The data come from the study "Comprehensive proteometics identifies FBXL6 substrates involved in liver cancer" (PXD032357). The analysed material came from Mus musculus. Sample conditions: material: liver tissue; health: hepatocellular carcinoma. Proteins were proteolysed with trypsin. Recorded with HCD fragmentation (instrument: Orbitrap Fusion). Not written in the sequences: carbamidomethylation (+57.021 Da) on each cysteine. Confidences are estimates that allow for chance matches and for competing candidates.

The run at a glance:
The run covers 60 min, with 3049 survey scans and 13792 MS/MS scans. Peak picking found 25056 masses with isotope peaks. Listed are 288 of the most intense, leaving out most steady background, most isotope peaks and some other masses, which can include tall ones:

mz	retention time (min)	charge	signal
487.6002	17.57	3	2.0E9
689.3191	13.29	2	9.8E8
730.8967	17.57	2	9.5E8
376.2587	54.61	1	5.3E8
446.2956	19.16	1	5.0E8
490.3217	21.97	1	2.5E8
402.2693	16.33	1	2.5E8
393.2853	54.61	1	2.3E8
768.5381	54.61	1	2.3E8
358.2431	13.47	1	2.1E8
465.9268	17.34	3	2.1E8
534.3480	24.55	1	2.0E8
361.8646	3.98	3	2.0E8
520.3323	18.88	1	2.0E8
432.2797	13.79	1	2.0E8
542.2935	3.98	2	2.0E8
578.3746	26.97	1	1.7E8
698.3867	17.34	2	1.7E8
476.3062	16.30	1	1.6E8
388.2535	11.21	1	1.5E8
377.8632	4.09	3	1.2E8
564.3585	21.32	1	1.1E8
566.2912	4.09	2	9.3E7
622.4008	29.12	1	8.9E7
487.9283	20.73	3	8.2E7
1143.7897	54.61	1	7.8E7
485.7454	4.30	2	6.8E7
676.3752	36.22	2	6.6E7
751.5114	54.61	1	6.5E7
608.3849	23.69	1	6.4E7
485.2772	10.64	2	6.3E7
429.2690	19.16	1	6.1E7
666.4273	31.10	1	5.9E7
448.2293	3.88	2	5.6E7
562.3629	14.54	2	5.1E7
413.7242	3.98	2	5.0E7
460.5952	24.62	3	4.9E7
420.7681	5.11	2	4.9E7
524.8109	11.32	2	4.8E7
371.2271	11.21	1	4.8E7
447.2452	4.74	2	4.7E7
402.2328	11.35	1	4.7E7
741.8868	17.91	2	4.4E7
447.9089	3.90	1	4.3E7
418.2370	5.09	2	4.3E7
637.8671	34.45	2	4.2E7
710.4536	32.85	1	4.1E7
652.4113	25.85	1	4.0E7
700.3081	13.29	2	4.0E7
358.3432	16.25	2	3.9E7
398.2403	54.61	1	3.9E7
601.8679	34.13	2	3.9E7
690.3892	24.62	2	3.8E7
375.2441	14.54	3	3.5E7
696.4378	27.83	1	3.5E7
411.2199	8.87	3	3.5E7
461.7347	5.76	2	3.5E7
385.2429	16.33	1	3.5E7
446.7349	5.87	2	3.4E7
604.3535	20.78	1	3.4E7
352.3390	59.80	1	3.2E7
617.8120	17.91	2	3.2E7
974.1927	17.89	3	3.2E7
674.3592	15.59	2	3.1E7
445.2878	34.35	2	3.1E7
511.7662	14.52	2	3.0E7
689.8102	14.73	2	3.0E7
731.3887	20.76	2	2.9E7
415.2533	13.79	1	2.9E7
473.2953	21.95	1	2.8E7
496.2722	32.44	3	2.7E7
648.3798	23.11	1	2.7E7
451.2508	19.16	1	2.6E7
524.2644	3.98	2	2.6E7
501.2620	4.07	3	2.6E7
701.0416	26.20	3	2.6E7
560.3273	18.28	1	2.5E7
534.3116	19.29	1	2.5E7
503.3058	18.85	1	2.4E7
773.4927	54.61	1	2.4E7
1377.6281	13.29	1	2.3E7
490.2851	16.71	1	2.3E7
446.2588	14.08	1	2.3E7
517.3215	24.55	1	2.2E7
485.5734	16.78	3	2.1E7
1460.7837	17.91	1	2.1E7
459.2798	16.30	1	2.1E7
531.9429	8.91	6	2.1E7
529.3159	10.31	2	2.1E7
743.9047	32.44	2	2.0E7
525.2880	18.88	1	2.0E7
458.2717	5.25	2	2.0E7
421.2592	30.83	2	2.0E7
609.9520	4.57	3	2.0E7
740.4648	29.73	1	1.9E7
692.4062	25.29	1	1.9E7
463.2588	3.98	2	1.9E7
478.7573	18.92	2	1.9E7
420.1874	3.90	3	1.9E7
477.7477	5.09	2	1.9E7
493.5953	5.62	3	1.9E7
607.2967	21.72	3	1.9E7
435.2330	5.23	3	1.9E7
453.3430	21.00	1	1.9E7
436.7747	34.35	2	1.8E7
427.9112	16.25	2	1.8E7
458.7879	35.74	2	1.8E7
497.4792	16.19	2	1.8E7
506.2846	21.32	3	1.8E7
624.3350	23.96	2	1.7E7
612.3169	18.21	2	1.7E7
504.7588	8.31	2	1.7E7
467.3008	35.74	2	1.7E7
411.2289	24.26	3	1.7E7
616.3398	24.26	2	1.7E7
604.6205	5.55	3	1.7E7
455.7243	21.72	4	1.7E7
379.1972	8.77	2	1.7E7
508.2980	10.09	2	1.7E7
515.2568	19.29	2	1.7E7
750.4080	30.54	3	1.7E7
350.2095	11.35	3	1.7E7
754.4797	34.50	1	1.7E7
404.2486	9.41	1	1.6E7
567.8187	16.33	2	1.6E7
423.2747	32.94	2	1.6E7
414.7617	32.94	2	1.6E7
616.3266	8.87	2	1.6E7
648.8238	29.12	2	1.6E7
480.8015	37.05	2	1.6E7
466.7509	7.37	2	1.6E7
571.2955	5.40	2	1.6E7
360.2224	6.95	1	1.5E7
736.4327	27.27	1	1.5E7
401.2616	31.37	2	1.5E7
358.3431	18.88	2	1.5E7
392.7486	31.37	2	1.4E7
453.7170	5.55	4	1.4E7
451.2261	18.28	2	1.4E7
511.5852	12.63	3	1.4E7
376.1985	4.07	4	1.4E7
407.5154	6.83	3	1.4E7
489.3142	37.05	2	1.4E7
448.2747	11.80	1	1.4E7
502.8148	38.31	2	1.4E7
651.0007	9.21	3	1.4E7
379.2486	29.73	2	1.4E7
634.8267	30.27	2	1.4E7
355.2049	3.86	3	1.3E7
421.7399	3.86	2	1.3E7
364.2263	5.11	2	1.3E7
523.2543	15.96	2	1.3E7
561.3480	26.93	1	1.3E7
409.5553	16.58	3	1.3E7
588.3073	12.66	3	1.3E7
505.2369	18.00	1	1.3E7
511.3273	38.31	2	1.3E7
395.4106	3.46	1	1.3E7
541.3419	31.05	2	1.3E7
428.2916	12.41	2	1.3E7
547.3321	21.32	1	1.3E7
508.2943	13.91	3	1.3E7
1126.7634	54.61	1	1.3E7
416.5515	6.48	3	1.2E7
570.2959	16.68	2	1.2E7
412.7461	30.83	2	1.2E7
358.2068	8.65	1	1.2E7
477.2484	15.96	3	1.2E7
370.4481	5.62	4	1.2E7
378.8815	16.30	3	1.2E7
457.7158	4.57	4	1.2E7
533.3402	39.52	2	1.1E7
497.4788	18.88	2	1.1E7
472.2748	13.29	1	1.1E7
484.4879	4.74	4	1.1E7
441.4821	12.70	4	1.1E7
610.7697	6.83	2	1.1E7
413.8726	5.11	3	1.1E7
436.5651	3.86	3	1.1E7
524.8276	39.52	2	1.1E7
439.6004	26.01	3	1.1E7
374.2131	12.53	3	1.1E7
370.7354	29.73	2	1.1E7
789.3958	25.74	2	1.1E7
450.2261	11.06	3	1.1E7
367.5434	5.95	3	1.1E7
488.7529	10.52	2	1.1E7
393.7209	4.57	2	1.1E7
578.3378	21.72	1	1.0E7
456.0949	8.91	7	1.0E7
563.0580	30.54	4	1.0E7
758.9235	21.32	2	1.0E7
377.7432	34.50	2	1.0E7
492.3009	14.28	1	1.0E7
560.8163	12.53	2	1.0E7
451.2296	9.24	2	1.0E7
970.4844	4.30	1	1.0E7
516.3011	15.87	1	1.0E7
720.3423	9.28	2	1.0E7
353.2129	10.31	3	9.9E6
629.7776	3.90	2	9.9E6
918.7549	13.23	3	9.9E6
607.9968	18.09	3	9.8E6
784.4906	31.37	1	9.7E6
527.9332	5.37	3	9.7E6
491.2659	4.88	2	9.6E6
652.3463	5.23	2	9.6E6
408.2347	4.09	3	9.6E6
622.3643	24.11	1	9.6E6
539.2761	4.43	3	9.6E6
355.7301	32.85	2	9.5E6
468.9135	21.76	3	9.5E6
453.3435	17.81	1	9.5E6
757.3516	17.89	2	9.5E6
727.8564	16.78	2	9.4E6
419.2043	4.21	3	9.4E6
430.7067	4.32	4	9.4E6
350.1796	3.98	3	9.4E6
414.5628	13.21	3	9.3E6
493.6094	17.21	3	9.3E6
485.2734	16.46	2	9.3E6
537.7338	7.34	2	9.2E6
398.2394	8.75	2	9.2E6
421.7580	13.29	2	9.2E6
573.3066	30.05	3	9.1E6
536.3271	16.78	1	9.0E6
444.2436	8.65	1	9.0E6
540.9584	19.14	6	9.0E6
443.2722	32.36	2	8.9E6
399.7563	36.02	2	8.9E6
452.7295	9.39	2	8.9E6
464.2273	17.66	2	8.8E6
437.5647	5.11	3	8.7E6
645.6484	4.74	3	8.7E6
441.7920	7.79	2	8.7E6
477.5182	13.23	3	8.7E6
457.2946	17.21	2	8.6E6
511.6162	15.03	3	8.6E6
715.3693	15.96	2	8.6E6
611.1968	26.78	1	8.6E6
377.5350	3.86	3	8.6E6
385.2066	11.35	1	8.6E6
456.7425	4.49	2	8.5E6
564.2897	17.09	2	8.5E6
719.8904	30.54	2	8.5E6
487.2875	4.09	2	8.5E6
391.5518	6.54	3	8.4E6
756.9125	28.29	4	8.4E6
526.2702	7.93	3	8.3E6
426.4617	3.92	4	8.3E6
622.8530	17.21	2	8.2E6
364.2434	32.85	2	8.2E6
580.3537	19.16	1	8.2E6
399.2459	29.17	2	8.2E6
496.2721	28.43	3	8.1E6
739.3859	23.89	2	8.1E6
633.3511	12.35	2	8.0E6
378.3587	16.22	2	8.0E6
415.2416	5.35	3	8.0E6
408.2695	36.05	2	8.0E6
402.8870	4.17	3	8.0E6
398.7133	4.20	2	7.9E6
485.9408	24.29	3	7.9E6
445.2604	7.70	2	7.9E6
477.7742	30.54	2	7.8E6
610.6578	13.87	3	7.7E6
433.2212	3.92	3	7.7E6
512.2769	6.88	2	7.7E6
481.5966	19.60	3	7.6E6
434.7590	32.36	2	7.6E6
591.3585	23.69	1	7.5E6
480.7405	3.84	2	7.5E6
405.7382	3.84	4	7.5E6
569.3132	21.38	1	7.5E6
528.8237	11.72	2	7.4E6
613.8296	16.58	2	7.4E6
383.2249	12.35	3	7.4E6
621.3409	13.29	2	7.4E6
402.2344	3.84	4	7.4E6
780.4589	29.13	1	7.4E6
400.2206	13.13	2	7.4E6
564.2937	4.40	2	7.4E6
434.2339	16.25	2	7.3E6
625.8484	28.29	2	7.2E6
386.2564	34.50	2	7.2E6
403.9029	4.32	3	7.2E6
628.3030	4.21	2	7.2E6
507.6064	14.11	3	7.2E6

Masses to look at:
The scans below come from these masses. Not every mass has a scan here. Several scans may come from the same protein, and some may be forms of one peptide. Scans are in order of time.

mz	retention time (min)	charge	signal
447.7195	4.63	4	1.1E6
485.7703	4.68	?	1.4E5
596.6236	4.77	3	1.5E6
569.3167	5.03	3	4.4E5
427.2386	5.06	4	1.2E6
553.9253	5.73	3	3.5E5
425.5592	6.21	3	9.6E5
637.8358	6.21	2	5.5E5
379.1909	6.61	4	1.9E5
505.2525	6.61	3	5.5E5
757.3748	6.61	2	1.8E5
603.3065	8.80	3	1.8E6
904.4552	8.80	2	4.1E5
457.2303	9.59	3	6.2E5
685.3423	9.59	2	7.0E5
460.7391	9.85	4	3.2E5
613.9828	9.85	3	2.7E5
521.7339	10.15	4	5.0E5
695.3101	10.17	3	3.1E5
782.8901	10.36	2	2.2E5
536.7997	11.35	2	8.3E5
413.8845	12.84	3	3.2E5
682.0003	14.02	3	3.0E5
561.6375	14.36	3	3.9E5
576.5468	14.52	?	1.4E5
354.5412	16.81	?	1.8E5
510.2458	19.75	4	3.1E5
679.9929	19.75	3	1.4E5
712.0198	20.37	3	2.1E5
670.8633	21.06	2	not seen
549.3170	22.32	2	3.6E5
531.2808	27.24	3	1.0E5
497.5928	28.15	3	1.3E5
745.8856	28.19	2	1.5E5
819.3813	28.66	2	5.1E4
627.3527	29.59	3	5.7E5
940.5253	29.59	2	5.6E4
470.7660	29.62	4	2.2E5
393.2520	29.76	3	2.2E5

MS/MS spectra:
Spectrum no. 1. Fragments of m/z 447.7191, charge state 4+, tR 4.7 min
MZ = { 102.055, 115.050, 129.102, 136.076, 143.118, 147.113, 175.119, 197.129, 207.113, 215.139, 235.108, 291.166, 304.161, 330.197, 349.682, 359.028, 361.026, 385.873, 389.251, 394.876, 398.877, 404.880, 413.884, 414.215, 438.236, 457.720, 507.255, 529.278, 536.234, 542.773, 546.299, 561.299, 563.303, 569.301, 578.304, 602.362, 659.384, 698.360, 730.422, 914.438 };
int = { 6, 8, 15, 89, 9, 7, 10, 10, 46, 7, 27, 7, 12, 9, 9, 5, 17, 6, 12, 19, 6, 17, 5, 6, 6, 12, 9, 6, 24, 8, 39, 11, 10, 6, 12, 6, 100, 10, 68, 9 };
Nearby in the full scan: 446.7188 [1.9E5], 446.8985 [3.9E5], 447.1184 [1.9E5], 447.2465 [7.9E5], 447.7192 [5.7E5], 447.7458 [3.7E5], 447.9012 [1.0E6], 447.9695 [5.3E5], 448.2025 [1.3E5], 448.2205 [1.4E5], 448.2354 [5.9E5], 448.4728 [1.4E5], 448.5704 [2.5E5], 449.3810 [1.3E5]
Peak labels: y1 +K 147.11, y2 +K[GG] 389.25, y4 +GD 561.30, y5 +H 698.36, y5++ 349.68, y7 +SE 914.44, y7++ 457.72, y8++ +V 507.26, y9++ +A 542.77, b4 536.23, y1-H2O 129.10, imm. E 102.06, imm. Y 136.08
Interpretation: DKYEPAAVSEHGDK[GG]K
Posterior probability: 0.99
Protein: Sodium/potassium-transporting ATPase subunit alpha-1 (Atp1a1, Q8VDN2)

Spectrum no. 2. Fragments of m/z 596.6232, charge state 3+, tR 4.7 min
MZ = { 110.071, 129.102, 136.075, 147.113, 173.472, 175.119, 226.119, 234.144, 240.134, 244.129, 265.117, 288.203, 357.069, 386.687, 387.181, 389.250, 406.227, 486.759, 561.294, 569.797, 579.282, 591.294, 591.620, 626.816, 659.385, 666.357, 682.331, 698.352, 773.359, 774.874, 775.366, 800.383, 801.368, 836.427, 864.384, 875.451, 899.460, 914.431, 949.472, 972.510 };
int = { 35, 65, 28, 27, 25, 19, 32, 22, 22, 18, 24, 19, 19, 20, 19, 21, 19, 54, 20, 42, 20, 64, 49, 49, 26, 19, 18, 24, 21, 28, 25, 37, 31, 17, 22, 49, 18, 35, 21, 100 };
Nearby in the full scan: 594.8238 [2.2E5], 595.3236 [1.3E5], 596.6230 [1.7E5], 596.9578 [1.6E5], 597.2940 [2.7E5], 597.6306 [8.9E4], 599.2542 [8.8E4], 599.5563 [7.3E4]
Same neutral mass as scan 1, at another charge and at about the same time. Shared peaks include scan 1's y1, y2, y4, y5 and y7.
Peak labels: y1 +K 147.11, y2 +K[GG] 389.25, y4 +GD 561.29, y5 +H 698.35, y7 +SE 914.43, y11++ 626.82, b2 +DK 244.13, b7 775.37, y1-H2O 129.10, y12-H2O++ 682.33, b2-H2O 226.12, internal PAA 240.13, imm. H 110.07, imm. Y 136.08
Interpretation: DKYEPAAVSEHGDK[GG]K
Posterior probability: 0.99
Protein: Sodium/potassium-transporting ATPase subunit alpha-1 (Atp1a1, Q8VDN2)

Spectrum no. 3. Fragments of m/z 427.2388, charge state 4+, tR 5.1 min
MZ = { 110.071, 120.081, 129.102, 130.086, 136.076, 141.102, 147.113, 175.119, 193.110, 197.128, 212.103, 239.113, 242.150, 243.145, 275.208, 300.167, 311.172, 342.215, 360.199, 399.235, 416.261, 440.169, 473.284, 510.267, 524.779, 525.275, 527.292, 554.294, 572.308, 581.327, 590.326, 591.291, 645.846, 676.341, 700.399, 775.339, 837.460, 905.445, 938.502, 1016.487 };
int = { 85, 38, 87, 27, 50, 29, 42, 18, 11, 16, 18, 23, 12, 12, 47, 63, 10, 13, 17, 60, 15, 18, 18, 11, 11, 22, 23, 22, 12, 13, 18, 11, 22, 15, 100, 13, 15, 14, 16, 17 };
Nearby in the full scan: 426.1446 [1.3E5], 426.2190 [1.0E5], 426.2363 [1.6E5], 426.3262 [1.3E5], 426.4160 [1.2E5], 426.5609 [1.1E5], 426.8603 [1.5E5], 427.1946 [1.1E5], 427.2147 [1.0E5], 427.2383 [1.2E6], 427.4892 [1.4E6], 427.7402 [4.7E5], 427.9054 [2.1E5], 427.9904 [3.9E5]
Peak labels: y1 +K 147.11, y2 +K 275.21, y6 700.40, y7 +H 837.46, y8 +T 938.50, y10++ +LQ 590.33, b2 +K[GG]G 300.17, b3 +V 399.24, b4 +Q 527.29, y1-H2O 129.10, y1-NH3 130.09, y9-H2O++ 524.78, y9-NH3++ 525.28, y10-H2O++ 581.33, y11-NH3++ 645.85, b4-NH3 510.27, internal PN 212.10, internal TH 239.11, internal QL 242.15, internal PNV 311.17, internal PNVDK 554.29, imm. H 110.07
Interpretation: K[GG]GVQLQTHPNVDKK
Posterior probability: 0.99
Protein: Coatomer subunit delta (Arcn1, Q5XJY5)

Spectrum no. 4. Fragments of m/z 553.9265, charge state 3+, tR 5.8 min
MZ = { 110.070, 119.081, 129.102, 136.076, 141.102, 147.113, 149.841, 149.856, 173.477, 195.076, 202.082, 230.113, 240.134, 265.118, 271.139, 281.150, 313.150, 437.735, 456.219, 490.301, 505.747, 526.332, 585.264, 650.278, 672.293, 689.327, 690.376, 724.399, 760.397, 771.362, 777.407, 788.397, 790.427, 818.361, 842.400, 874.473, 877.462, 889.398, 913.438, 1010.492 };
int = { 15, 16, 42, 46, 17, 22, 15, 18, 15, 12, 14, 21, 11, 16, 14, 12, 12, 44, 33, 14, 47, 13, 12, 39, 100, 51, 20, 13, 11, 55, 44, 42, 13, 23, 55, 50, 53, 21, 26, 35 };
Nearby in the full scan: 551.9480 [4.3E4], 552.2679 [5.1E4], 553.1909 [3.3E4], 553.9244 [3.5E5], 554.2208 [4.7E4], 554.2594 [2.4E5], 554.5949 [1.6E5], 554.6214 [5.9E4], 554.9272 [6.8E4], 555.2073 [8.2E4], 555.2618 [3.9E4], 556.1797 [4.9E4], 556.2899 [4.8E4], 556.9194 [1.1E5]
Peak labels: y1 +K 147.11, y4 +HGD 456.22, y5 +E 585.26, y6 +S 672.29, y7 +V 771.36, y8 +A 842.40, y9 +A 913.44, y10 +P 1010.49, y10++ 505.75, b4 650.28, b6 +PA 818.36, b7 +A 889.40, y1-H2O 129.10, internal PAA 240.13, imm. H 110.07, imm. Y 136.08
Interpretation: DK[GG]YEPAAVSEHGDK
Posterior probability: 0.99
Protein: Sodium/potassium-transporting ATPase subunit alpha-1 (Atp1a1, Q8VDN2)

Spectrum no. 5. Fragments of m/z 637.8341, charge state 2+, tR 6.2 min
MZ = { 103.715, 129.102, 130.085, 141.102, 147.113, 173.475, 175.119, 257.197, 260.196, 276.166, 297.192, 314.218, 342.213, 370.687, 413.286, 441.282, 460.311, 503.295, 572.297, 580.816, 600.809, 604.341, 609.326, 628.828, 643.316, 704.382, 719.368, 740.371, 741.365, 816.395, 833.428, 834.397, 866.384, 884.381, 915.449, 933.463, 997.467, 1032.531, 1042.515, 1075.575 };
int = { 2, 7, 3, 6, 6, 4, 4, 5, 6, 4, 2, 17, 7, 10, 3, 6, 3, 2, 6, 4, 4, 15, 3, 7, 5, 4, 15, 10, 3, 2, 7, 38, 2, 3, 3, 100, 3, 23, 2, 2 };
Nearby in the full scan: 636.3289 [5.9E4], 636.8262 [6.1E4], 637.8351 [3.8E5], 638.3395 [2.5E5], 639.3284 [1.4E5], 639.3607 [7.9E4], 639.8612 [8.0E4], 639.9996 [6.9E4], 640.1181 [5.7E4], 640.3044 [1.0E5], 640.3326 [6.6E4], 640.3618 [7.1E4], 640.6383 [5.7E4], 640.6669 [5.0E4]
Peak labels: y1 +R 175.12, y2 +T 276.17, y4 +NI 503.30, y5 +T 604.34, y6 +D 719.37, y7 +D 834.40, y8 +V 933.46, y9 +V 1032.53, b2 +K[GG]V 342.21, b3 +V 441.28, y8-H2O 915.45, a2 314.22, a3 413.29, p-H2O++ 628.83
Interpretation: K[GG]VVDDTNITR
Posterior probability: 0.90
Protein: Keratin, type I cytoskeletal 18 (Krt18, P05784) (or a close relative)

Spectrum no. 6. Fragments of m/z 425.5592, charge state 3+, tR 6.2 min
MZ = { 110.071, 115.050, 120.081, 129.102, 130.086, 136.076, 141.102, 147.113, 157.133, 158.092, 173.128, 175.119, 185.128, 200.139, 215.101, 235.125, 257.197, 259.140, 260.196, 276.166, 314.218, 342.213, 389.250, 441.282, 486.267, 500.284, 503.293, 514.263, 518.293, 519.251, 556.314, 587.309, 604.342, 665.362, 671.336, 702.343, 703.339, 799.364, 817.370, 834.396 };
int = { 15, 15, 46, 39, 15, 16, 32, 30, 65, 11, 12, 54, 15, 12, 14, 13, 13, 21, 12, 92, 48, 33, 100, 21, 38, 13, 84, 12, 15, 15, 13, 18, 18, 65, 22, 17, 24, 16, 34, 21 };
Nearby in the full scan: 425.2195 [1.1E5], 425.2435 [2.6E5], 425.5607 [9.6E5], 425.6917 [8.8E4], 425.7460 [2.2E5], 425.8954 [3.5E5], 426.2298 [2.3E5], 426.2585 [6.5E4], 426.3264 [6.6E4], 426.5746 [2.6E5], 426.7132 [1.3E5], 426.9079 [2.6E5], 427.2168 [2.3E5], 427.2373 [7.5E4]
Same neutral mass as scan 5, in a different charge state and at about the same time. The peaks in common include that scan's b2, b3, y1, y2, y4, y5 and y7.
Peak labels: y1 +R 175.12, y2 +T 276.17, y3 +I 389.25, y4 +N 503.29, y5 +T 604.34, y7 +DD 834.40, b2 +K[GG]V 342.21, b3 +V 441.28, b4 +D 556.31, b5 +D 671.34, y1-NH3 158.09, y2-NH3 259.14, y4-NH3 486.27, y5-NH3 587.31, y6-NH3 702.34, y7-NH3 817.37, a2 314.22, internal VD 215.10
Interpretation: K[GG]VVDDTNITR
Posterior probability: 0.90
Protein: Keratin, type I cytoskeletal 18 (Krt18, P05784) (or a close relative)

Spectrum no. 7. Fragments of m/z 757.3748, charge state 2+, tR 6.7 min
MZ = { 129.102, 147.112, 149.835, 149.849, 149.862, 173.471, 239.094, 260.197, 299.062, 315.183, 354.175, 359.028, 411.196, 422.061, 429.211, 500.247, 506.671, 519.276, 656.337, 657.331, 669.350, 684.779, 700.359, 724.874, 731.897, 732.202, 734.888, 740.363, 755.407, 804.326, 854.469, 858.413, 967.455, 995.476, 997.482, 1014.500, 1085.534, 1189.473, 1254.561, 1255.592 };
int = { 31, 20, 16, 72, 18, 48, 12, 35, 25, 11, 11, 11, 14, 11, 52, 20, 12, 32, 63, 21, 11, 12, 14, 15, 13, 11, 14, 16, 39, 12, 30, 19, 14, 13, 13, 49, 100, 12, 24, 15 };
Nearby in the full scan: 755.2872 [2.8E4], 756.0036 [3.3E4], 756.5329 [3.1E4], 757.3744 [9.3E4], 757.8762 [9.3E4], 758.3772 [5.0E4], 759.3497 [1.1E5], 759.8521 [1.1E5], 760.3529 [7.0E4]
Peak labels: y1 +K 147.11, y2 +L 260.20, y5 +GSD 519.28, y6 +H 656.34, y7 +V 755.41, y8 +V 854.47, y9 +C 1014.50, y10 +A 1085.53, b3 +DAK[GG] 429.21, b4 +A 500.25, b7 +CVV 858.41, b8 +H 995.48, b11 +GSD 1254.56, y1-H2O 129.10, y9-NH3 997.48, b3-H2O 411.20
Interpretation: DAK[GG]ACVVHGSDLK
Posterior probability: 0.99
Protein: Sodium/potassium-transporting ATPase subunit alpha-1 (Atp1a1, Q8VDN2)

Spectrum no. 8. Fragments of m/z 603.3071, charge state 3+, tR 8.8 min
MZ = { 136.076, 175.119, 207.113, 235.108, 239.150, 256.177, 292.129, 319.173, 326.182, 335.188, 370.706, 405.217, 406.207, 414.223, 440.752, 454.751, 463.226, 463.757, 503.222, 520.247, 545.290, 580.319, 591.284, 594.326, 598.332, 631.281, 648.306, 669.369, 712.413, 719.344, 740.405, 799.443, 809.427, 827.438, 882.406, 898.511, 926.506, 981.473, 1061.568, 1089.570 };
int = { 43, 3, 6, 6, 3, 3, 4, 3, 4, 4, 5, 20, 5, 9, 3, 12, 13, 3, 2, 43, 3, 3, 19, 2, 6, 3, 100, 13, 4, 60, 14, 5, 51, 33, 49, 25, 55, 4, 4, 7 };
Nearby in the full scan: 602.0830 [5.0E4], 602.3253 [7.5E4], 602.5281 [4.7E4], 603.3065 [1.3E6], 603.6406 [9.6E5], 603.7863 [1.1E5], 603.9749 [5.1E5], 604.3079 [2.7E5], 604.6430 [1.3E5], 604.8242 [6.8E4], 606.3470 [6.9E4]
Peak labels: y1 +R 175.12, y3 +GS 319.17, y4 +S 406.21, y5 +G 463.23, y6 +G 520.25, y7 +A 591.28, y8 +G 648.31, y9 +A 719.34, y10 +Y 882.41, y11 +V 981.47, b2 +VR 256.18, b6 598.33, b7 +A 669.37, b7++ 335.19, b8 +A 740.41, b8++ 370.71, b9 +S 827.44, b9++ 414.22, b10 +V 926.51, b10++ 463.76, b11 +Y 1089.57, b11++ 545.29, y6-NH3 503.22, y8-NH3 631.28, b2-NH3 239.15, b6-H2O 580.32, b7-H2O++ 326.18, b9-H2O 809.43, b9-H2O++ 405.22, b10-H2O++ 454.75, a8 712.41, a9 799.44, a10 898.51, a11 1061.57, internal YA-CO 207.11, internal YA 235.11, internal YAG 292.13, imm. Y 136.08
Interpretation: VRPASSAASVYAGAGGSGSR
Posterior probability: 0.99
Protein: Keratin, type I cytoskeletal 18 (Krt18, P05784) (or a close relative)

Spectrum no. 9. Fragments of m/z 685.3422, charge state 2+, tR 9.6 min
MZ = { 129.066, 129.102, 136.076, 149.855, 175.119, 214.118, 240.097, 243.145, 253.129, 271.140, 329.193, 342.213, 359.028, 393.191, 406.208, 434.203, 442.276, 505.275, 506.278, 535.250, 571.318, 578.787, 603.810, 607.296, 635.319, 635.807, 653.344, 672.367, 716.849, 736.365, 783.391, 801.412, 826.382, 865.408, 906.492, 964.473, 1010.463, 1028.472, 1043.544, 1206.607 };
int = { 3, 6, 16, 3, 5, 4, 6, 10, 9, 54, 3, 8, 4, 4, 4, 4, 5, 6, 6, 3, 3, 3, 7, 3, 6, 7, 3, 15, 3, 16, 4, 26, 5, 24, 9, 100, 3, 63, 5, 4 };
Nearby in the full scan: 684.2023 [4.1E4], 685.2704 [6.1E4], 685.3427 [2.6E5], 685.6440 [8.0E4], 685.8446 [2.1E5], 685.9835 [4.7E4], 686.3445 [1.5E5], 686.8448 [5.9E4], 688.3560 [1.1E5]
Peak labels: y1 +R 175.12, y3 +AM[Oxidation] 393.19, y4 +L 506.28, y5 +E 635.32, y6 +T 736.37, y7 +E 865.41, y8 +Y 1028.47, y9++ +K[GG] 635.81, b2 +VK[GG] 342.21, b3 +Y 505.28, y3-CH4SO 329.19, y4-CH4SO 442.28, y5-CH4SO 571.32, y6-CH4SO 672.37, y7-CH4SO 801.41, y8-CH4SO 964.47, y8-H2O 1010.46, y9-CH4SO 1206.61, y9-CH4SO++ 603.81, p-CH4SO++ 653.34, internal K[GG]YE 535.25, imm. Y 136.08
Interpretation: VK[GG]YETELAM[Oxidation]R
Posterior probability: 0.99
Protein: Keratin, type I cytoskeletal 18 (Krt18, P05784) (or a close relative)

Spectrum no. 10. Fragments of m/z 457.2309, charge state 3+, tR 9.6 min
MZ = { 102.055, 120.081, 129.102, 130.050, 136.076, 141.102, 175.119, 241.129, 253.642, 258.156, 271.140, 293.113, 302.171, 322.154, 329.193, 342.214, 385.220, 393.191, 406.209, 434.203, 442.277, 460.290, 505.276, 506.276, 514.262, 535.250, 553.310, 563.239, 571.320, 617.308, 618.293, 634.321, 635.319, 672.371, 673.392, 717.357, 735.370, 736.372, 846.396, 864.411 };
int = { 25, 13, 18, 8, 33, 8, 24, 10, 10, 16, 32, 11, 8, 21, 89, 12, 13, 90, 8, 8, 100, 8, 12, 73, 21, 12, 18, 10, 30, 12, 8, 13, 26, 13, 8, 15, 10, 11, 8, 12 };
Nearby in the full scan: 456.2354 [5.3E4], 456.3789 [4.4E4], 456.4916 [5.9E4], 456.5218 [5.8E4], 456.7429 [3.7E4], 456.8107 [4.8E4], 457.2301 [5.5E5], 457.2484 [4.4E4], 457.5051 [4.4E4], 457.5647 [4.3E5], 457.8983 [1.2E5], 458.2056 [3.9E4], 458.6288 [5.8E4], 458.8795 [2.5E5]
The same neutral mass as scan 9, at another charge and at about the same time. The peaks in common include that scan's b2, b3, y1, y3, y4, y5 and y6.
Peak labels: y1 +R 175.12, y2 +M[Oxidation] 322.15, y3 +A 393.19, y4 +L 506.28, y4++ 253.64, y5 +E 635.32, y6 +T 736.37, b2 +VK[GG] 342.21, b3 +Y 505.28, b4 +E 634.32, b5 +T 735.37, b6 +E 864.41, y2-CH4SO 258.16, y3-CH4SO 329.19, y4-CH4SO 442.28, y5-CH4SO 571.32, y5-H2O 617.31, y5-NH3 618.29, y6-CH4SO 672.37, b5-H2O 717.36, b6-H2O 846.40, internal YE 293.11, internal K[GG]Y 406.21, internal K[GG]YE 535.25, imm. E 102.06, imm. Y 136.08
Interpretation: VK[GG]YETELAM[Oxidation]R
Posterior probability: 0.99
Protein: Keratin, type I cytoskeletal 18 (Krt18, P05784) (or a close relative)

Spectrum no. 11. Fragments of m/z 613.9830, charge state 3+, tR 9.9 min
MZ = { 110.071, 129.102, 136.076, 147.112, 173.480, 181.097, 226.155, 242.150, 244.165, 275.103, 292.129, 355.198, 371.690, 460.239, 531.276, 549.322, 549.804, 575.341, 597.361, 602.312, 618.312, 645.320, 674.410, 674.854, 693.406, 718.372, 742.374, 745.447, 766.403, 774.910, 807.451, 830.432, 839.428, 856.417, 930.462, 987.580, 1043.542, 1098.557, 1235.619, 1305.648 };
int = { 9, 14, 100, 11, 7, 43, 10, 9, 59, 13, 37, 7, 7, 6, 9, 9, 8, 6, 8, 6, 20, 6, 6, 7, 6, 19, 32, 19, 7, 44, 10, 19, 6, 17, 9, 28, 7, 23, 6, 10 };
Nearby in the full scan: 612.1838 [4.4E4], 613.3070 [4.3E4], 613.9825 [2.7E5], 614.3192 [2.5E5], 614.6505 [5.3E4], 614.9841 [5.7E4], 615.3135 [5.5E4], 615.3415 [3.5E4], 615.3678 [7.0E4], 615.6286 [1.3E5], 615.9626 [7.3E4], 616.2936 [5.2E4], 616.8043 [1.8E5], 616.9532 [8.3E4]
Peak labels: y1 +K 147.11, y2 +P 244.17, y4 +SE 460.24, y5 +A 531.28, y6 +N 645.32, y7++ +P 371.69, y8 +N 856.42, y10 +HK[GG] 1235.62, y10++ 618.31, y11++ +I 674.85, y12++ +S 718.37, y13++ +L 774.91, b2 +YQ 292.13, b8 1098.56, y1-H2O 129.10, y2-H2O 226.16, y3-H2O 355.20, y13-NH3++ 766.40, y14-NH3++ 830.43, b2-NH3 275.10, internal QL 242.15, imm. H 110.07, imm. Y 136.08
Interpretation: YQLSIHK[GG]NPNASEPK
Posterior probability: 0.99
Protein: Sodium/potassium-transporting ATPase subunit alpha-1 (Atp1a1, Q8VDN2)

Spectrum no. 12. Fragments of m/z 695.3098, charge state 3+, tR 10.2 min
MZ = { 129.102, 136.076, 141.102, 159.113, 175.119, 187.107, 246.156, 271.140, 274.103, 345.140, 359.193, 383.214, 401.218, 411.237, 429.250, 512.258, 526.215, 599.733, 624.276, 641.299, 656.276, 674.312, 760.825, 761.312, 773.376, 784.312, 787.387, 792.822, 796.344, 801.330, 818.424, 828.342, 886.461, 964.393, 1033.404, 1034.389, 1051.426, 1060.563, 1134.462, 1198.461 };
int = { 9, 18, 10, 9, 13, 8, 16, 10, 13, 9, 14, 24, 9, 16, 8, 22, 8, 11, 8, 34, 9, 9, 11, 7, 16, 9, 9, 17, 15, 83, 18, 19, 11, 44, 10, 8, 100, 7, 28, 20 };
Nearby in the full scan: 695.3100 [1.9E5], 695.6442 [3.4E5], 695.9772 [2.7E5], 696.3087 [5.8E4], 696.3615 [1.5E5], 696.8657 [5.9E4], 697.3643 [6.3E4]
Peak labels: y1 +R 175.12, y2 +A 246.16, y3 +H 383.21, y4 +E 512.26, y5 +E 641.30, y6 +C 801.33, y7 +Y 964.39, y8 +S 1051.43, y8++ 526.22, y9 +M[Oxidation] 1198.46, y9++ 599.73, y10++ +L 656.28, y13++ +SAD 792.82, y14++ +A 828.34, b2 +VS 187.11, b7 773.38, b8 +L 886.46, y5-NH3 624.28, y8-H2O 1033.40, y8-NH3 1034.39, y9-CH4SO 1134.46, y13-CH4SO++ 760.83, y14-CH4SO++ 796.34, b3-H2O 411.24, a2 159.11, internal SAD 274.10, internal ASAD 345.14, imm. Y 136.08
Interpretation: VSK[GG]ASADLM[Oxidation]SYCEEHAR
Posterior probability: 0.99
Protein: Guanine nucleotide-binding protein G(I)/G(S)/G(O) subunit gamma-12 (Gng12, Q9DAS9)

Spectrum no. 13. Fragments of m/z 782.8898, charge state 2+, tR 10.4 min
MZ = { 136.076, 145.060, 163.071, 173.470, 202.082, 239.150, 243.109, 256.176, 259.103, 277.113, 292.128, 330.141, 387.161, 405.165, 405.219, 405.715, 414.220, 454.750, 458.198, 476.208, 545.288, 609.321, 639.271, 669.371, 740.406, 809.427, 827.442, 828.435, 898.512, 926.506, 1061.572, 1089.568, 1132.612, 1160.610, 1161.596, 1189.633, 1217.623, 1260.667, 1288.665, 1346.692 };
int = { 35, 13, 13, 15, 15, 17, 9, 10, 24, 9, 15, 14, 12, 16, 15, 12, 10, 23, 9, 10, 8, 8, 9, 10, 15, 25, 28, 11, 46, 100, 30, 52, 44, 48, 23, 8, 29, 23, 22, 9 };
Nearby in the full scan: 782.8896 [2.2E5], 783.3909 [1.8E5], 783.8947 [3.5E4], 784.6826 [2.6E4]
Relative to scan 8, the neutral mass is about 243.13 Da lighter. The peaks in common include scan 8's b2, b7, b8, b9, b9++, b10, b11 and b11++. Moved by the same mass: that scan's y4 to 163.07 (y2 here), y6 to 277.11 (y4 here), y9 to 476.21 (y7 here), y10 to 639.27 (y8 here).
Peak labels: y2 +SG 163.07, y4 +GG 277.11, y7 +AGA 476.21, y8 +Y 639.27, b2 +VR 256.18, b7 669.37, b8 +A 740.41, b9 +S 827.44, b9++ 414.22, b10 +V 926.51, b11 +Y 1089.57, b11++ 545.29, b12 +A 1160.61, b13 +G 1217.62, b13++ 609.32, b14 +A 1288.67, y2-H2O 145.06, y3-H2O 202.08, y4-H2O 259.10, y5-H2O 330.14, y6-H2O 387.16, y7-H2O 458.20, b2-NH3 239.15, b9-H2O 809.43, b9-H2O++ 405.22, b9-NH3++ 405.72, b10-H2O++ 454.75, a10 898.51, a11 1061.57, a12 1132.61, a13 1189.63, a14 1260.67, internal GAGG 243.11, internal YAG 292.13, imm. Y 136.08
Interpretation: VRPASSAASVYAGAGGSG
Posterior probability: 0.99
Protein: Keratin, type I cytoskeletal 18 (Krt18, P05784) (or a close relative)

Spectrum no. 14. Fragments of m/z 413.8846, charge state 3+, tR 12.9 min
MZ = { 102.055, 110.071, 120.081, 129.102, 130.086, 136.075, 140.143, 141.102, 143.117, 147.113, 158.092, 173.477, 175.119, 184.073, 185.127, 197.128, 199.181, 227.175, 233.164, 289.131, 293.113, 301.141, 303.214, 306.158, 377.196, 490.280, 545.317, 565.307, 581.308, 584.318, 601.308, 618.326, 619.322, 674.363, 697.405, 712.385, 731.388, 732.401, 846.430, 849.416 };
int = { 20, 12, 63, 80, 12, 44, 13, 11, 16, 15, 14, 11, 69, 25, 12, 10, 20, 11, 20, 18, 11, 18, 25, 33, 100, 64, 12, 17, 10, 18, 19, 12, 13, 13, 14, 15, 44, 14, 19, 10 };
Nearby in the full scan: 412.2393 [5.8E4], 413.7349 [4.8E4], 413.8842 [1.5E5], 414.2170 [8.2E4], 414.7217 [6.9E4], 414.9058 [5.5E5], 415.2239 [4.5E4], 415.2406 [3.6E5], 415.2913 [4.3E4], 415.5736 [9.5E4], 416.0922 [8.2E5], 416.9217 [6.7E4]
Peak labels: y1 +R 175.12, y2 +M 306.16, y3 +A 377.20, y4 +L 490.28, y5 +E 619.32, y7 +ET 849.42, y1-NH3 158.09, y2-NH3 289.13, y5-H2O 601.31, b7-NH3 846.43, internal LA 185.13, internal YE 293.11, imm. E 102.06, imm. Y 136.08
Interpretation: VKYETELAMR
Posterior probability: 0.98
Protein: Keratin, type I cytoskeletal 18 (Krt18, P05784) (or a close relative)

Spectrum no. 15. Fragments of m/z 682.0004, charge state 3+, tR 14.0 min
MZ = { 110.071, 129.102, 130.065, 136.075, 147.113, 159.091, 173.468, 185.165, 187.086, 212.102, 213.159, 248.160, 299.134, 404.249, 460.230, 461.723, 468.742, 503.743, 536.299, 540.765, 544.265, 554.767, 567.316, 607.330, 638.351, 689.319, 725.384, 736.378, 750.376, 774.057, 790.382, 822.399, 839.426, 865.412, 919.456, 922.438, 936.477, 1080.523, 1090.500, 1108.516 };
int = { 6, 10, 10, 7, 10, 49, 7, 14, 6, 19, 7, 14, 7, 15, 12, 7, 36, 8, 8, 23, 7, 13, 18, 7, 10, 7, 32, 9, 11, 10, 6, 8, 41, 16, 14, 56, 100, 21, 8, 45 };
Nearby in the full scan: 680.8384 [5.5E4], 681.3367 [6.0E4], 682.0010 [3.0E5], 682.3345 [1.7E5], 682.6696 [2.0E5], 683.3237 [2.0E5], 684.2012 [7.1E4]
Peak labels: y1 +K 147.11, y2 +T 248.16, y4 +GV 404.25, y5 +Y 567.32, y6 +A 638.35, y7 +S 725.38, y8 +N 839.43, y9 +P 936.48, y9++ 468.74, b4 536.30, b5 +A 607.33, b6 +E 736.38, b7 +E 865.41, b8 +G 922.44, b8++ 461.72, b9 +W 1108.52, b9++ 554.77, y1-H2O 129.10, y8-NH3 822.40, y9-NH3 919.46, y9-NH3++ 460.23, b9-H2O 1090.50, a9 1080.52, internal PN 212.10, internal PNS 299.13, imm. H 110.07, imm. Y 136.08, imm. W 159.09
Interpretation: K[GG]GVHAEEGWPNSAYGVTK
Posterior probability: 0.99
Protein: Carbonyl reductase [NADPH] 1 (Cbr1, P48758)

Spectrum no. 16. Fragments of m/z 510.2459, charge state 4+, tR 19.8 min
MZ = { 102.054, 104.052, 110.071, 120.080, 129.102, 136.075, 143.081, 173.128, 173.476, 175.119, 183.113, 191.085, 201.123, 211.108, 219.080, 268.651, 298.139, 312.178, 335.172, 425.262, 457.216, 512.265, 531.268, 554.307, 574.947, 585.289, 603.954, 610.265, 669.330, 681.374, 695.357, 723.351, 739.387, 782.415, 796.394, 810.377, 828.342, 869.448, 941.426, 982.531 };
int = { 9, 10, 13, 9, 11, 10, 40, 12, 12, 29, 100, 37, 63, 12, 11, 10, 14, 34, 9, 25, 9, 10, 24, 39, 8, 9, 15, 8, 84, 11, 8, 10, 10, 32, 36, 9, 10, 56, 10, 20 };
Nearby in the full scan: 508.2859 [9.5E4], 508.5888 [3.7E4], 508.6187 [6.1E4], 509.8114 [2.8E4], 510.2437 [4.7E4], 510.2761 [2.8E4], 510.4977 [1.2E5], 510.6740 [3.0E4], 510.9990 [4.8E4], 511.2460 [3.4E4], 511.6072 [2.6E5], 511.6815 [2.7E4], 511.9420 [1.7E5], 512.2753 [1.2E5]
Peak labels: y1 +R 175.12, y2 +H 312.18, y3 +L 425.26, y4 +E 554.31, y5 +D 669.33, y5++ 335.17, y6 +L 782.42, y7 +S 869.45, y8 +L 982.53, y10++ +HK[GG] 681.37, y12++ +DD 796.39, y12+++ 531.27, y13+++ +M 574.95, y14+++ +S 603.95, b11+++ 457.22, y4-H2O++ 268.65, b2-H2O 211.11, b3-H2O 298.14, a1 102.05, a2 201.12, internal SM-CO 191.09, internal SM 219.08, imm. M 104.05, imm. H 110.07
Interpretation: EVSMDDHK[GG]LSLDELHR
Posterior probability: 0.99
Protein: Sodium/potassium-transporting ATPase subunit alpha-1 (Atp1a1, Q8VDN2)

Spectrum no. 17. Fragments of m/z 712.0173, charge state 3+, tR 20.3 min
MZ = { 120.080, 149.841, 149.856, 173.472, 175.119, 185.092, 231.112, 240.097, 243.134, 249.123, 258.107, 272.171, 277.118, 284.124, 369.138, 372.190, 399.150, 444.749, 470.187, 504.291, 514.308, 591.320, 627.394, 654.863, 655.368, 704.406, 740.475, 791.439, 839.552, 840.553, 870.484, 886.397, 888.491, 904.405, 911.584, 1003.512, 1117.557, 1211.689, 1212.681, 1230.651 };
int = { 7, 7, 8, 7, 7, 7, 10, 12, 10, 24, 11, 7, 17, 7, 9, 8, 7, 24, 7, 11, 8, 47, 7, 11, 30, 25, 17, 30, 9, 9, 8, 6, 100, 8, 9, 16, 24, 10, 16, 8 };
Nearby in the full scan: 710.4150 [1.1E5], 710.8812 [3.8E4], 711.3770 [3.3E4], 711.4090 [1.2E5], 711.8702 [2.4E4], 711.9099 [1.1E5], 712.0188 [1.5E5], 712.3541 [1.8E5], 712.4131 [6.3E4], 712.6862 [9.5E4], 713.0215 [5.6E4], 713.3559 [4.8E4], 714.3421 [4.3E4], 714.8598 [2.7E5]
Peak labels: y1 +R 175.12, y3 +SK[GG] 504.29, y4 +S 591.32, y5 +L 704.41, y6 +S 791.44, y7 +P 888.49, y7++ 444.75, y8 +D 1003.51, y9 +N 1117.56, y10 +I 1230.65, b2 +EF 277.12, b7 904.41, y7-H2O 870.48, b3-H2O 372.19, b7-H2O 886.40, a2 249.12, internal PS 185.09, internal EQ-H2O 240.10, internal LE 243.13, internal EQ 258.11, imm. F 120.08
Interpretation: EFLEQQEINDPSLSSK[GG]R
Posterior probability: 0.99
Protein: MARVEL domain-containing protein 2 (Marveld2, Q3UZP0)

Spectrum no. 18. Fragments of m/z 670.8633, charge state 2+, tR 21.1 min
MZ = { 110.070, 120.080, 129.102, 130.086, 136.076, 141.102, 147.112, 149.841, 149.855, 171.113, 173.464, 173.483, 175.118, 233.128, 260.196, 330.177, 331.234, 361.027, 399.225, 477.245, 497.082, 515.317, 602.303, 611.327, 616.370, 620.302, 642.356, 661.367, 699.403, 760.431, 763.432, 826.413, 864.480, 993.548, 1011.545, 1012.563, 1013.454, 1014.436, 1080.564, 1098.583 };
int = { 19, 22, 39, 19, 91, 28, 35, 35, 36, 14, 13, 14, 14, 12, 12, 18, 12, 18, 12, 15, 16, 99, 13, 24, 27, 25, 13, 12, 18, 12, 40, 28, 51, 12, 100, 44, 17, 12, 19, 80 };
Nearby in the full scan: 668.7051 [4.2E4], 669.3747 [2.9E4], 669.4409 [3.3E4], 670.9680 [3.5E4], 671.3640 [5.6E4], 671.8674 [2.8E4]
Peak labels: y1 +K 147.11, y2 +L 260.20, y3 +A 331.23, y5 +PS 515.32, y6 +T 616.37, y7 +F 763.43, y8 +T 864.48, y9 +F 1011.55, y10 +S 1098.58, b2 +K[GG]S 330.18, b3 +F 477.25, b6 +TFT 826.41, y1-H2O 129.10, y1-NH3 130.09, y9-H2O 993.55, y10-H2O 1080.56, imm. F 120.08
Interpretation: K[GG]SFTFTPSALK
Posterior probability: 0.99
Protein: 7-alpha-hydroxycholest-4-en-3-one 12-alpha-hydroxylase (Cyp8b1, O88962)

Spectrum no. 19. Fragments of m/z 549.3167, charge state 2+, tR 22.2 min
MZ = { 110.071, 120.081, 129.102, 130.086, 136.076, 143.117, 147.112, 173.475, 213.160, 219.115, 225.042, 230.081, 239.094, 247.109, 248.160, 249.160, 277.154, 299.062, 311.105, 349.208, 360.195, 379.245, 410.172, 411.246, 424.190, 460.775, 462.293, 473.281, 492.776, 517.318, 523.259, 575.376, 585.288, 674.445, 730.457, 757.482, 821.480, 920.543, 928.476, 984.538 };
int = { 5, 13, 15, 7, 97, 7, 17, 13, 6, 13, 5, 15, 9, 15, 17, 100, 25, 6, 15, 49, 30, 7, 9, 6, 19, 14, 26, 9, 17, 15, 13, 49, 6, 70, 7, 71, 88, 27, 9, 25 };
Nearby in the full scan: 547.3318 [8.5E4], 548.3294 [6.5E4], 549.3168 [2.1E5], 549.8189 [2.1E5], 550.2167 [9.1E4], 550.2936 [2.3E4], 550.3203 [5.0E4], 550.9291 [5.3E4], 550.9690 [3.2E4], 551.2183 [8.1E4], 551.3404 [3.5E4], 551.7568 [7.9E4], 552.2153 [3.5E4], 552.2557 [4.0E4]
Peak labels: y1 +K 147.11, y2 +T 248.16, y3 +T 349.21, y4 +I 462.29, y5 +L 575.38, y6 +V 674.45, y7 +M[Oxidation] 821.48, y7++ 411.25, y8 +Y 984.54, y8++ 492.78, b2 +LY 277.15, b3 +M[Oxidation] 424.19, b4 +V 523.26, y1-H2O 129.10, y1-NH3 130.09, y7-CH4SO 757.48, y7-CH4SO++ 379.25, y8-CH4SO 920.54, y8-CH4SO++ 460.78, b3-CH4SO 360.20, a2 249.16, p-CH4SO++ 517.32, internal VL 213.16, internal M[Oxidation]V-CO 219.12, internal M[Oxidation]V 247.11, internal YM[Oxidation] 311.11, internal YM[Oxidation]V 410.17, internal M[Oxidation]VLI 473.28, imm. Y 136.08
Interpretation: LYM[Oxidation]VLITTK
Posterior probability: 0.99
Protein: Coatomer subunit delta (Arcn1, Q5XJY5)

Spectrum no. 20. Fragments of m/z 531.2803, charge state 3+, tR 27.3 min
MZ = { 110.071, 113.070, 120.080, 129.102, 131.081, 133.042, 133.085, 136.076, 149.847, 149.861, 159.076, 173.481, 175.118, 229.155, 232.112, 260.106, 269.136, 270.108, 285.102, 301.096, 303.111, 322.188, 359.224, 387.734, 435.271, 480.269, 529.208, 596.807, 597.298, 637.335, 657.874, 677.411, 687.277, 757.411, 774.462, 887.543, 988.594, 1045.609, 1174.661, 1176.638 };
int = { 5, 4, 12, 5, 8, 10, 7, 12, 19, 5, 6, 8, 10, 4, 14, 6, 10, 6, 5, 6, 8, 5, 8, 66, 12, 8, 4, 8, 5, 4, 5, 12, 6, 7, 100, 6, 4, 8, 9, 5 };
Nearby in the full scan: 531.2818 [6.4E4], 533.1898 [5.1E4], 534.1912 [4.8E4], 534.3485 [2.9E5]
Peak labels: y1 +R 175.12, y2 +F 322.19, y3 +L 435.27, y4 +K[GG] 677.41, y5 +P 774.46, y5++ 387.73, y6 +I 887.54, y7 +T 988.59, y8 +G 1045.61, y9 +E 1174.66, b2 +GT 159.08, b3-H2O 301.10, b5-H2O 529.21, b7-H2O 687.28, a2 131.08, internal CV-CO 232.11, internal CV 260.11, imm. F 120.08, imm. C(cam) 133.04
Interpretation: GTCVEGTIPK[GG]LFR
Posterior probability: 0.99
Protein: Ubiquitin carboxyl-terminal hydrolase 7 (Usp7, Q6A4J8)

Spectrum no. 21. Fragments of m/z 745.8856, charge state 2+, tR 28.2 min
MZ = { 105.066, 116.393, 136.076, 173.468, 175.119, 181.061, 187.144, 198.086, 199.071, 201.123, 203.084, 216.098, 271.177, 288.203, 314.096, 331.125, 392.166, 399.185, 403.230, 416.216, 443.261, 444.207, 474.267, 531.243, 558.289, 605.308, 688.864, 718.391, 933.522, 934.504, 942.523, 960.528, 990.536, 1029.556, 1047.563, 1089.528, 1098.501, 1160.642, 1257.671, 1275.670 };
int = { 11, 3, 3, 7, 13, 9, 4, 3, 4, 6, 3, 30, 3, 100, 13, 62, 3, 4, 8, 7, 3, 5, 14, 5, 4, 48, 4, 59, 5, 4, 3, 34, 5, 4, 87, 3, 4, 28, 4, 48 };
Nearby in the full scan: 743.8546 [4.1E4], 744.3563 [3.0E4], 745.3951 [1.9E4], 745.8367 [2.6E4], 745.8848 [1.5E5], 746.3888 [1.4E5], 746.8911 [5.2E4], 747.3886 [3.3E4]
Peak labels: y1 +R 175.12, y2 +I 288.20, y3 +D 403.23, y4 +A 474.27, y5 +M 605.31, y6 +I 718.39, y7 +K[GG] 960.53, y8 +S 1047.56, y9 +L 1160.64, y10 +D 1275.67, b2 +SQ 216.10, b3 +D 331.13, b4 +L 444.21, b5 +S 531.24, y2-NH3 271.18, y7-H2O 942.52, y8-H2O 1029.56, y10-H2O 1257.67, b2-H2O 198.09, b2-NH3 199.07, b3-NH3 314.10, a4 416.22, internal LS 201.12, internal MA 203.08, internal LSK[GG] 443.26, internal DLSK[GG] 558.29
Interpretation: SQDLSK[GG]IMADIR
Posterior probability: 0.99
Protein: Keratin, type I cytoskeletal 18 (Krt18, P05784) (or a close relative)

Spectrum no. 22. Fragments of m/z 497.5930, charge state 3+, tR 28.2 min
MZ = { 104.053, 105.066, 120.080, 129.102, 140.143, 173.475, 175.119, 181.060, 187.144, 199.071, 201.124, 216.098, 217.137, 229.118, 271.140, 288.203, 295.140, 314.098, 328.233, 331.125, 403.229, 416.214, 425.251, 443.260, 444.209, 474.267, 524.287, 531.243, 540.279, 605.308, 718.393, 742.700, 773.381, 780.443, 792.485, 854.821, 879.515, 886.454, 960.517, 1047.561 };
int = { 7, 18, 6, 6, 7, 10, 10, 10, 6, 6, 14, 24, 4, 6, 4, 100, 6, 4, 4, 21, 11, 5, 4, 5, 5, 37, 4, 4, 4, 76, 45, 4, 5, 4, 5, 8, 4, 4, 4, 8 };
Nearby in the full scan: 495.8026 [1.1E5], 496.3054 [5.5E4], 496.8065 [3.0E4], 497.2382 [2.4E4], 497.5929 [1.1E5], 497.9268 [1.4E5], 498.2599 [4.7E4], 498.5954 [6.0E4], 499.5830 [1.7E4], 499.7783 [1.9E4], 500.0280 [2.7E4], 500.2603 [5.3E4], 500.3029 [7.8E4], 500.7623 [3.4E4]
Same neutral mass as scan 21, in a different charge state and at about the same time. Recurring here: scan 21's b5, y1, y2, y3, y4, y5, y6 and y8.
Peak labels: y1 +R 175.12, y2 +I 288.20, y3 +D 403.23, y4 +A 474.27, y5 +M 605.31, y6 +I 718.39, y8 +SK[GG] 1047.56, y8++ 524.29, b2 +SQ 216.10, b3 +D 331.13, b4 +L 444.21, b5 +S 531.24, b6 +K[GG] 773.38, b2-NH3 199.07, b3-NH3 314.10, a4 416.21, internal LS 201.12, internal DL 229.12, internal LSK[GG]-H2O 425.25, internal LSK[GG] 443.26, imm. M 104.05
Interpretation: SQDLSK[GG]IMADIR
Posterior probability: 0.99
Protein: Keratin, type I cytoskeletal 18 (Krt18, P05784) (or a close relative)

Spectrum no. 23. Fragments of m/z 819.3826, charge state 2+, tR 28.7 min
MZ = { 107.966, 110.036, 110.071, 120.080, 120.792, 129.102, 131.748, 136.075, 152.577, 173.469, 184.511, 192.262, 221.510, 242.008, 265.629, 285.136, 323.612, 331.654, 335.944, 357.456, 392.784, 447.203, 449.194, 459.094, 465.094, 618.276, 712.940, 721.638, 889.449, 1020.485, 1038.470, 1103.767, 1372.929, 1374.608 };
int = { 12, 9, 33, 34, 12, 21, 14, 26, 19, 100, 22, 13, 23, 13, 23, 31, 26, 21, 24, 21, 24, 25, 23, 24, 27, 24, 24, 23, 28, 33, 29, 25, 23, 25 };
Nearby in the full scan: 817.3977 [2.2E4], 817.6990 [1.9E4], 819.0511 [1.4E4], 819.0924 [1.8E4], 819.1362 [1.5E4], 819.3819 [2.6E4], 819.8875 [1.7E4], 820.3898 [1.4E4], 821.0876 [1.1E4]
Peak labels: -
Interpretation: not identified

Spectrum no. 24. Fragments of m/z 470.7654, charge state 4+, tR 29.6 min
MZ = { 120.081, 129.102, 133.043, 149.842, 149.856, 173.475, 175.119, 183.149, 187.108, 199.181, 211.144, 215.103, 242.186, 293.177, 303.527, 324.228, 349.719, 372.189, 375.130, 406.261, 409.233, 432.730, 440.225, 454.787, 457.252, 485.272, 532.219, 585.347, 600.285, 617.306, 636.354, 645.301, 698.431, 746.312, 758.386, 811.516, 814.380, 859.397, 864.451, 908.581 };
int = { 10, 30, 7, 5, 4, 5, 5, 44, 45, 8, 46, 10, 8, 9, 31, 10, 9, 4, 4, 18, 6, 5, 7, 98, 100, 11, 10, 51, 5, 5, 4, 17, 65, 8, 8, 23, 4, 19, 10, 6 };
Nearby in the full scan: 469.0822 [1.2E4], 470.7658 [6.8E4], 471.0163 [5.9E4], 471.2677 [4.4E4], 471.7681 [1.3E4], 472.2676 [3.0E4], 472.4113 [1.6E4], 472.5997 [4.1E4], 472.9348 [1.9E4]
Peak labels: y1 +R 175.12, y4 +PQG 457.25, y5 +K 585.35, y5++ 293.18, y6 +I 698.43, y6++ 349.72, y7 +L 811.52, y7++ 406.26, y8++ +P 454.79, y8+++ 303.53, b2 +DV 215.10, b3 +C 375.13, b5 +K[GG]E 746.31, b6 +L 859.40, y4-NH3 440.23, a2 187.11, internal LP-CO 183.15, internal LP 211.14, internal IK 242.19, internal LLP 324.23, internal K[GG]E 372.19, internal K[GG]EL 485.27, internal CK[GG]E 532.22, internal CK[GG]EL 645.30, imm. C(cam) 133.04
Interpretation: DVCK[GG]ELLPLIKPQGR
Posterior probability: 0.99
Protein: Carbonyl reductase [NADPH] 1 (Cbr1, P48758)

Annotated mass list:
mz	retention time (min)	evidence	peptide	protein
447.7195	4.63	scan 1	DKYEPAAVSEHGDK[GG]K	Atp1a1
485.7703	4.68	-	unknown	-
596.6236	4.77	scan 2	DKYEPAAVSEHGDK[GG]K	Atp1a1
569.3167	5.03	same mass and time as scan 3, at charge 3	K[GG]GVQLQTHPNVDKK	Arcn1
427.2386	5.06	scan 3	K[GG]GVQLQTHPNVDKK	Arcn1
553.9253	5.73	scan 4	DK[GG]YEPAAVSEHGDK	Atp1a1
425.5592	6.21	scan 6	K[GG]VVDDTNITR	Krt18 (or a close relative)
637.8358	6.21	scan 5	K[GG]VVDDTNITR	Krt18 (or a close relative)
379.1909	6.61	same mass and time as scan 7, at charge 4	DAK[GG]ACVVHGSDLK	Atp1a1
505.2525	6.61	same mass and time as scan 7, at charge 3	DAK[GG]ACVVHGSDLK	Atp1a1
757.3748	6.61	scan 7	DAK[GG]ACVVHGSDLK	Atp1a1
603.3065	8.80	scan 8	VRPASSAASVYAGAGGSGSR	Krt18 (or a close relative)
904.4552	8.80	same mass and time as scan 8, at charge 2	VRPASSAASVYAGAGGSGSR	Krt18 (or a close relative)
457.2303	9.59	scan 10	VK[GG]YETELAM[Oxidation]R	Krt18 (or a close relative)
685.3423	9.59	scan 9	VK[GG]YETELAM[Oxidation]R	Krt18 (or a close relative)
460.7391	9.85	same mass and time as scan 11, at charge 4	YQLSIHK[GG]NPNASEPK	Atp1a1
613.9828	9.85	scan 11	YQLSIHK[GG]NPNASEPK	Atp1a1
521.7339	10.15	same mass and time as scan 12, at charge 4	VSK[GG]ASADLM[Oxidation]SYCEEHAR	Gng12
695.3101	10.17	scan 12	VSK[GG]ASADLM[Oxidation]SYCEEHAR	Gng12
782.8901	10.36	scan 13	VRPASSAASVYAGAGGSG	Krt18 (or a close relative)
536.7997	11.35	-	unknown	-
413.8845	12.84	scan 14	VKYETELAMR	Krt18 (or a close relative)
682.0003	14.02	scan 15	K[GG]GVHAEEGWPNSAYGVTK	Cbr1
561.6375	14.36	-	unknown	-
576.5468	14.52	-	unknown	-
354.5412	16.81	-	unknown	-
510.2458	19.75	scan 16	EVSMDDHK[GG]LSLDELHR	Atp1a1
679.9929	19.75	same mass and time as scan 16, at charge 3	EVSMDDHK[GG]LSLDELHR	Atp1a1
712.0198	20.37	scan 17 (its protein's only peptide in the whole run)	EFLEQQEINDPSLSSK[GG]R	Marveld2 (rests on one peptide)
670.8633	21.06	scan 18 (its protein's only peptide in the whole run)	K[GG]SFTFTPSALK	Cyp8b1 (rests on one peptide)
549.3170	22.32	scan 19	LYM[Oxidation]VLITTK	Arcn1
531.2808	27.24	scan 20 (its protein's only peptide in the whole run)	GTCVEGTIPK[GG]LFR	Usp7 (rests on one peptide)
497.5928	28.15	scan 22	SQDLSK[GG]IMADIR	Krt18 (or a close relative)
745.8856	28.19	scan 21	SQDLSK[GG]IMADIR	Krt18 (or a close relative)
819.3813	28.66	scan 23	unknown	-
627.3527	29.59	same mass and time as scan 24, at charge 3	DVCK[GG]ELLPLIKPQGR	Cbr1
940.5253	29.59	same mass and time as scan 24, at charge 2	DVCK[GG]ELLPLIKPQGR	Cbr1
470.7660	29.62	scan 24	DVCK[GG]ELLPLIKPQGR	Cbr1
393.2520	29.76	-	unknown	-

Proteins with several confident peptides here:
- Scans 1, 2, 4, 7, 11 and 16: 5 peptides of Sodium/potassium-transporting ATPase subunit alpha-1 (Atp1a1, Q8VDN2). These scans cover residues 8-22, 38-53, 488-502 and 659-671 of its 1023 residues.
- Scans 3 and 19: 2 peptides of Coatomer subunit delta (Arcn1, Q5XJY5). These scans cover residues 64-72 and 323-336 of its 511 residues.
- Scans 5, 6, 8, 9, 10, 13, 14, 21 and 22: 5 peptides of Keratin, type I cytoskeletal 18 (Krt18, P05784). These scans cover residues 27-46, 159-168, 180-189 and 235-246 of its 423 residues.
- Scans 15 and 24: 2 peptides of Carbonyl reductase [NADPH] 1 (Cbr1, P48758). These scans cover residues 120-134 and 181-198 of its 277 residues.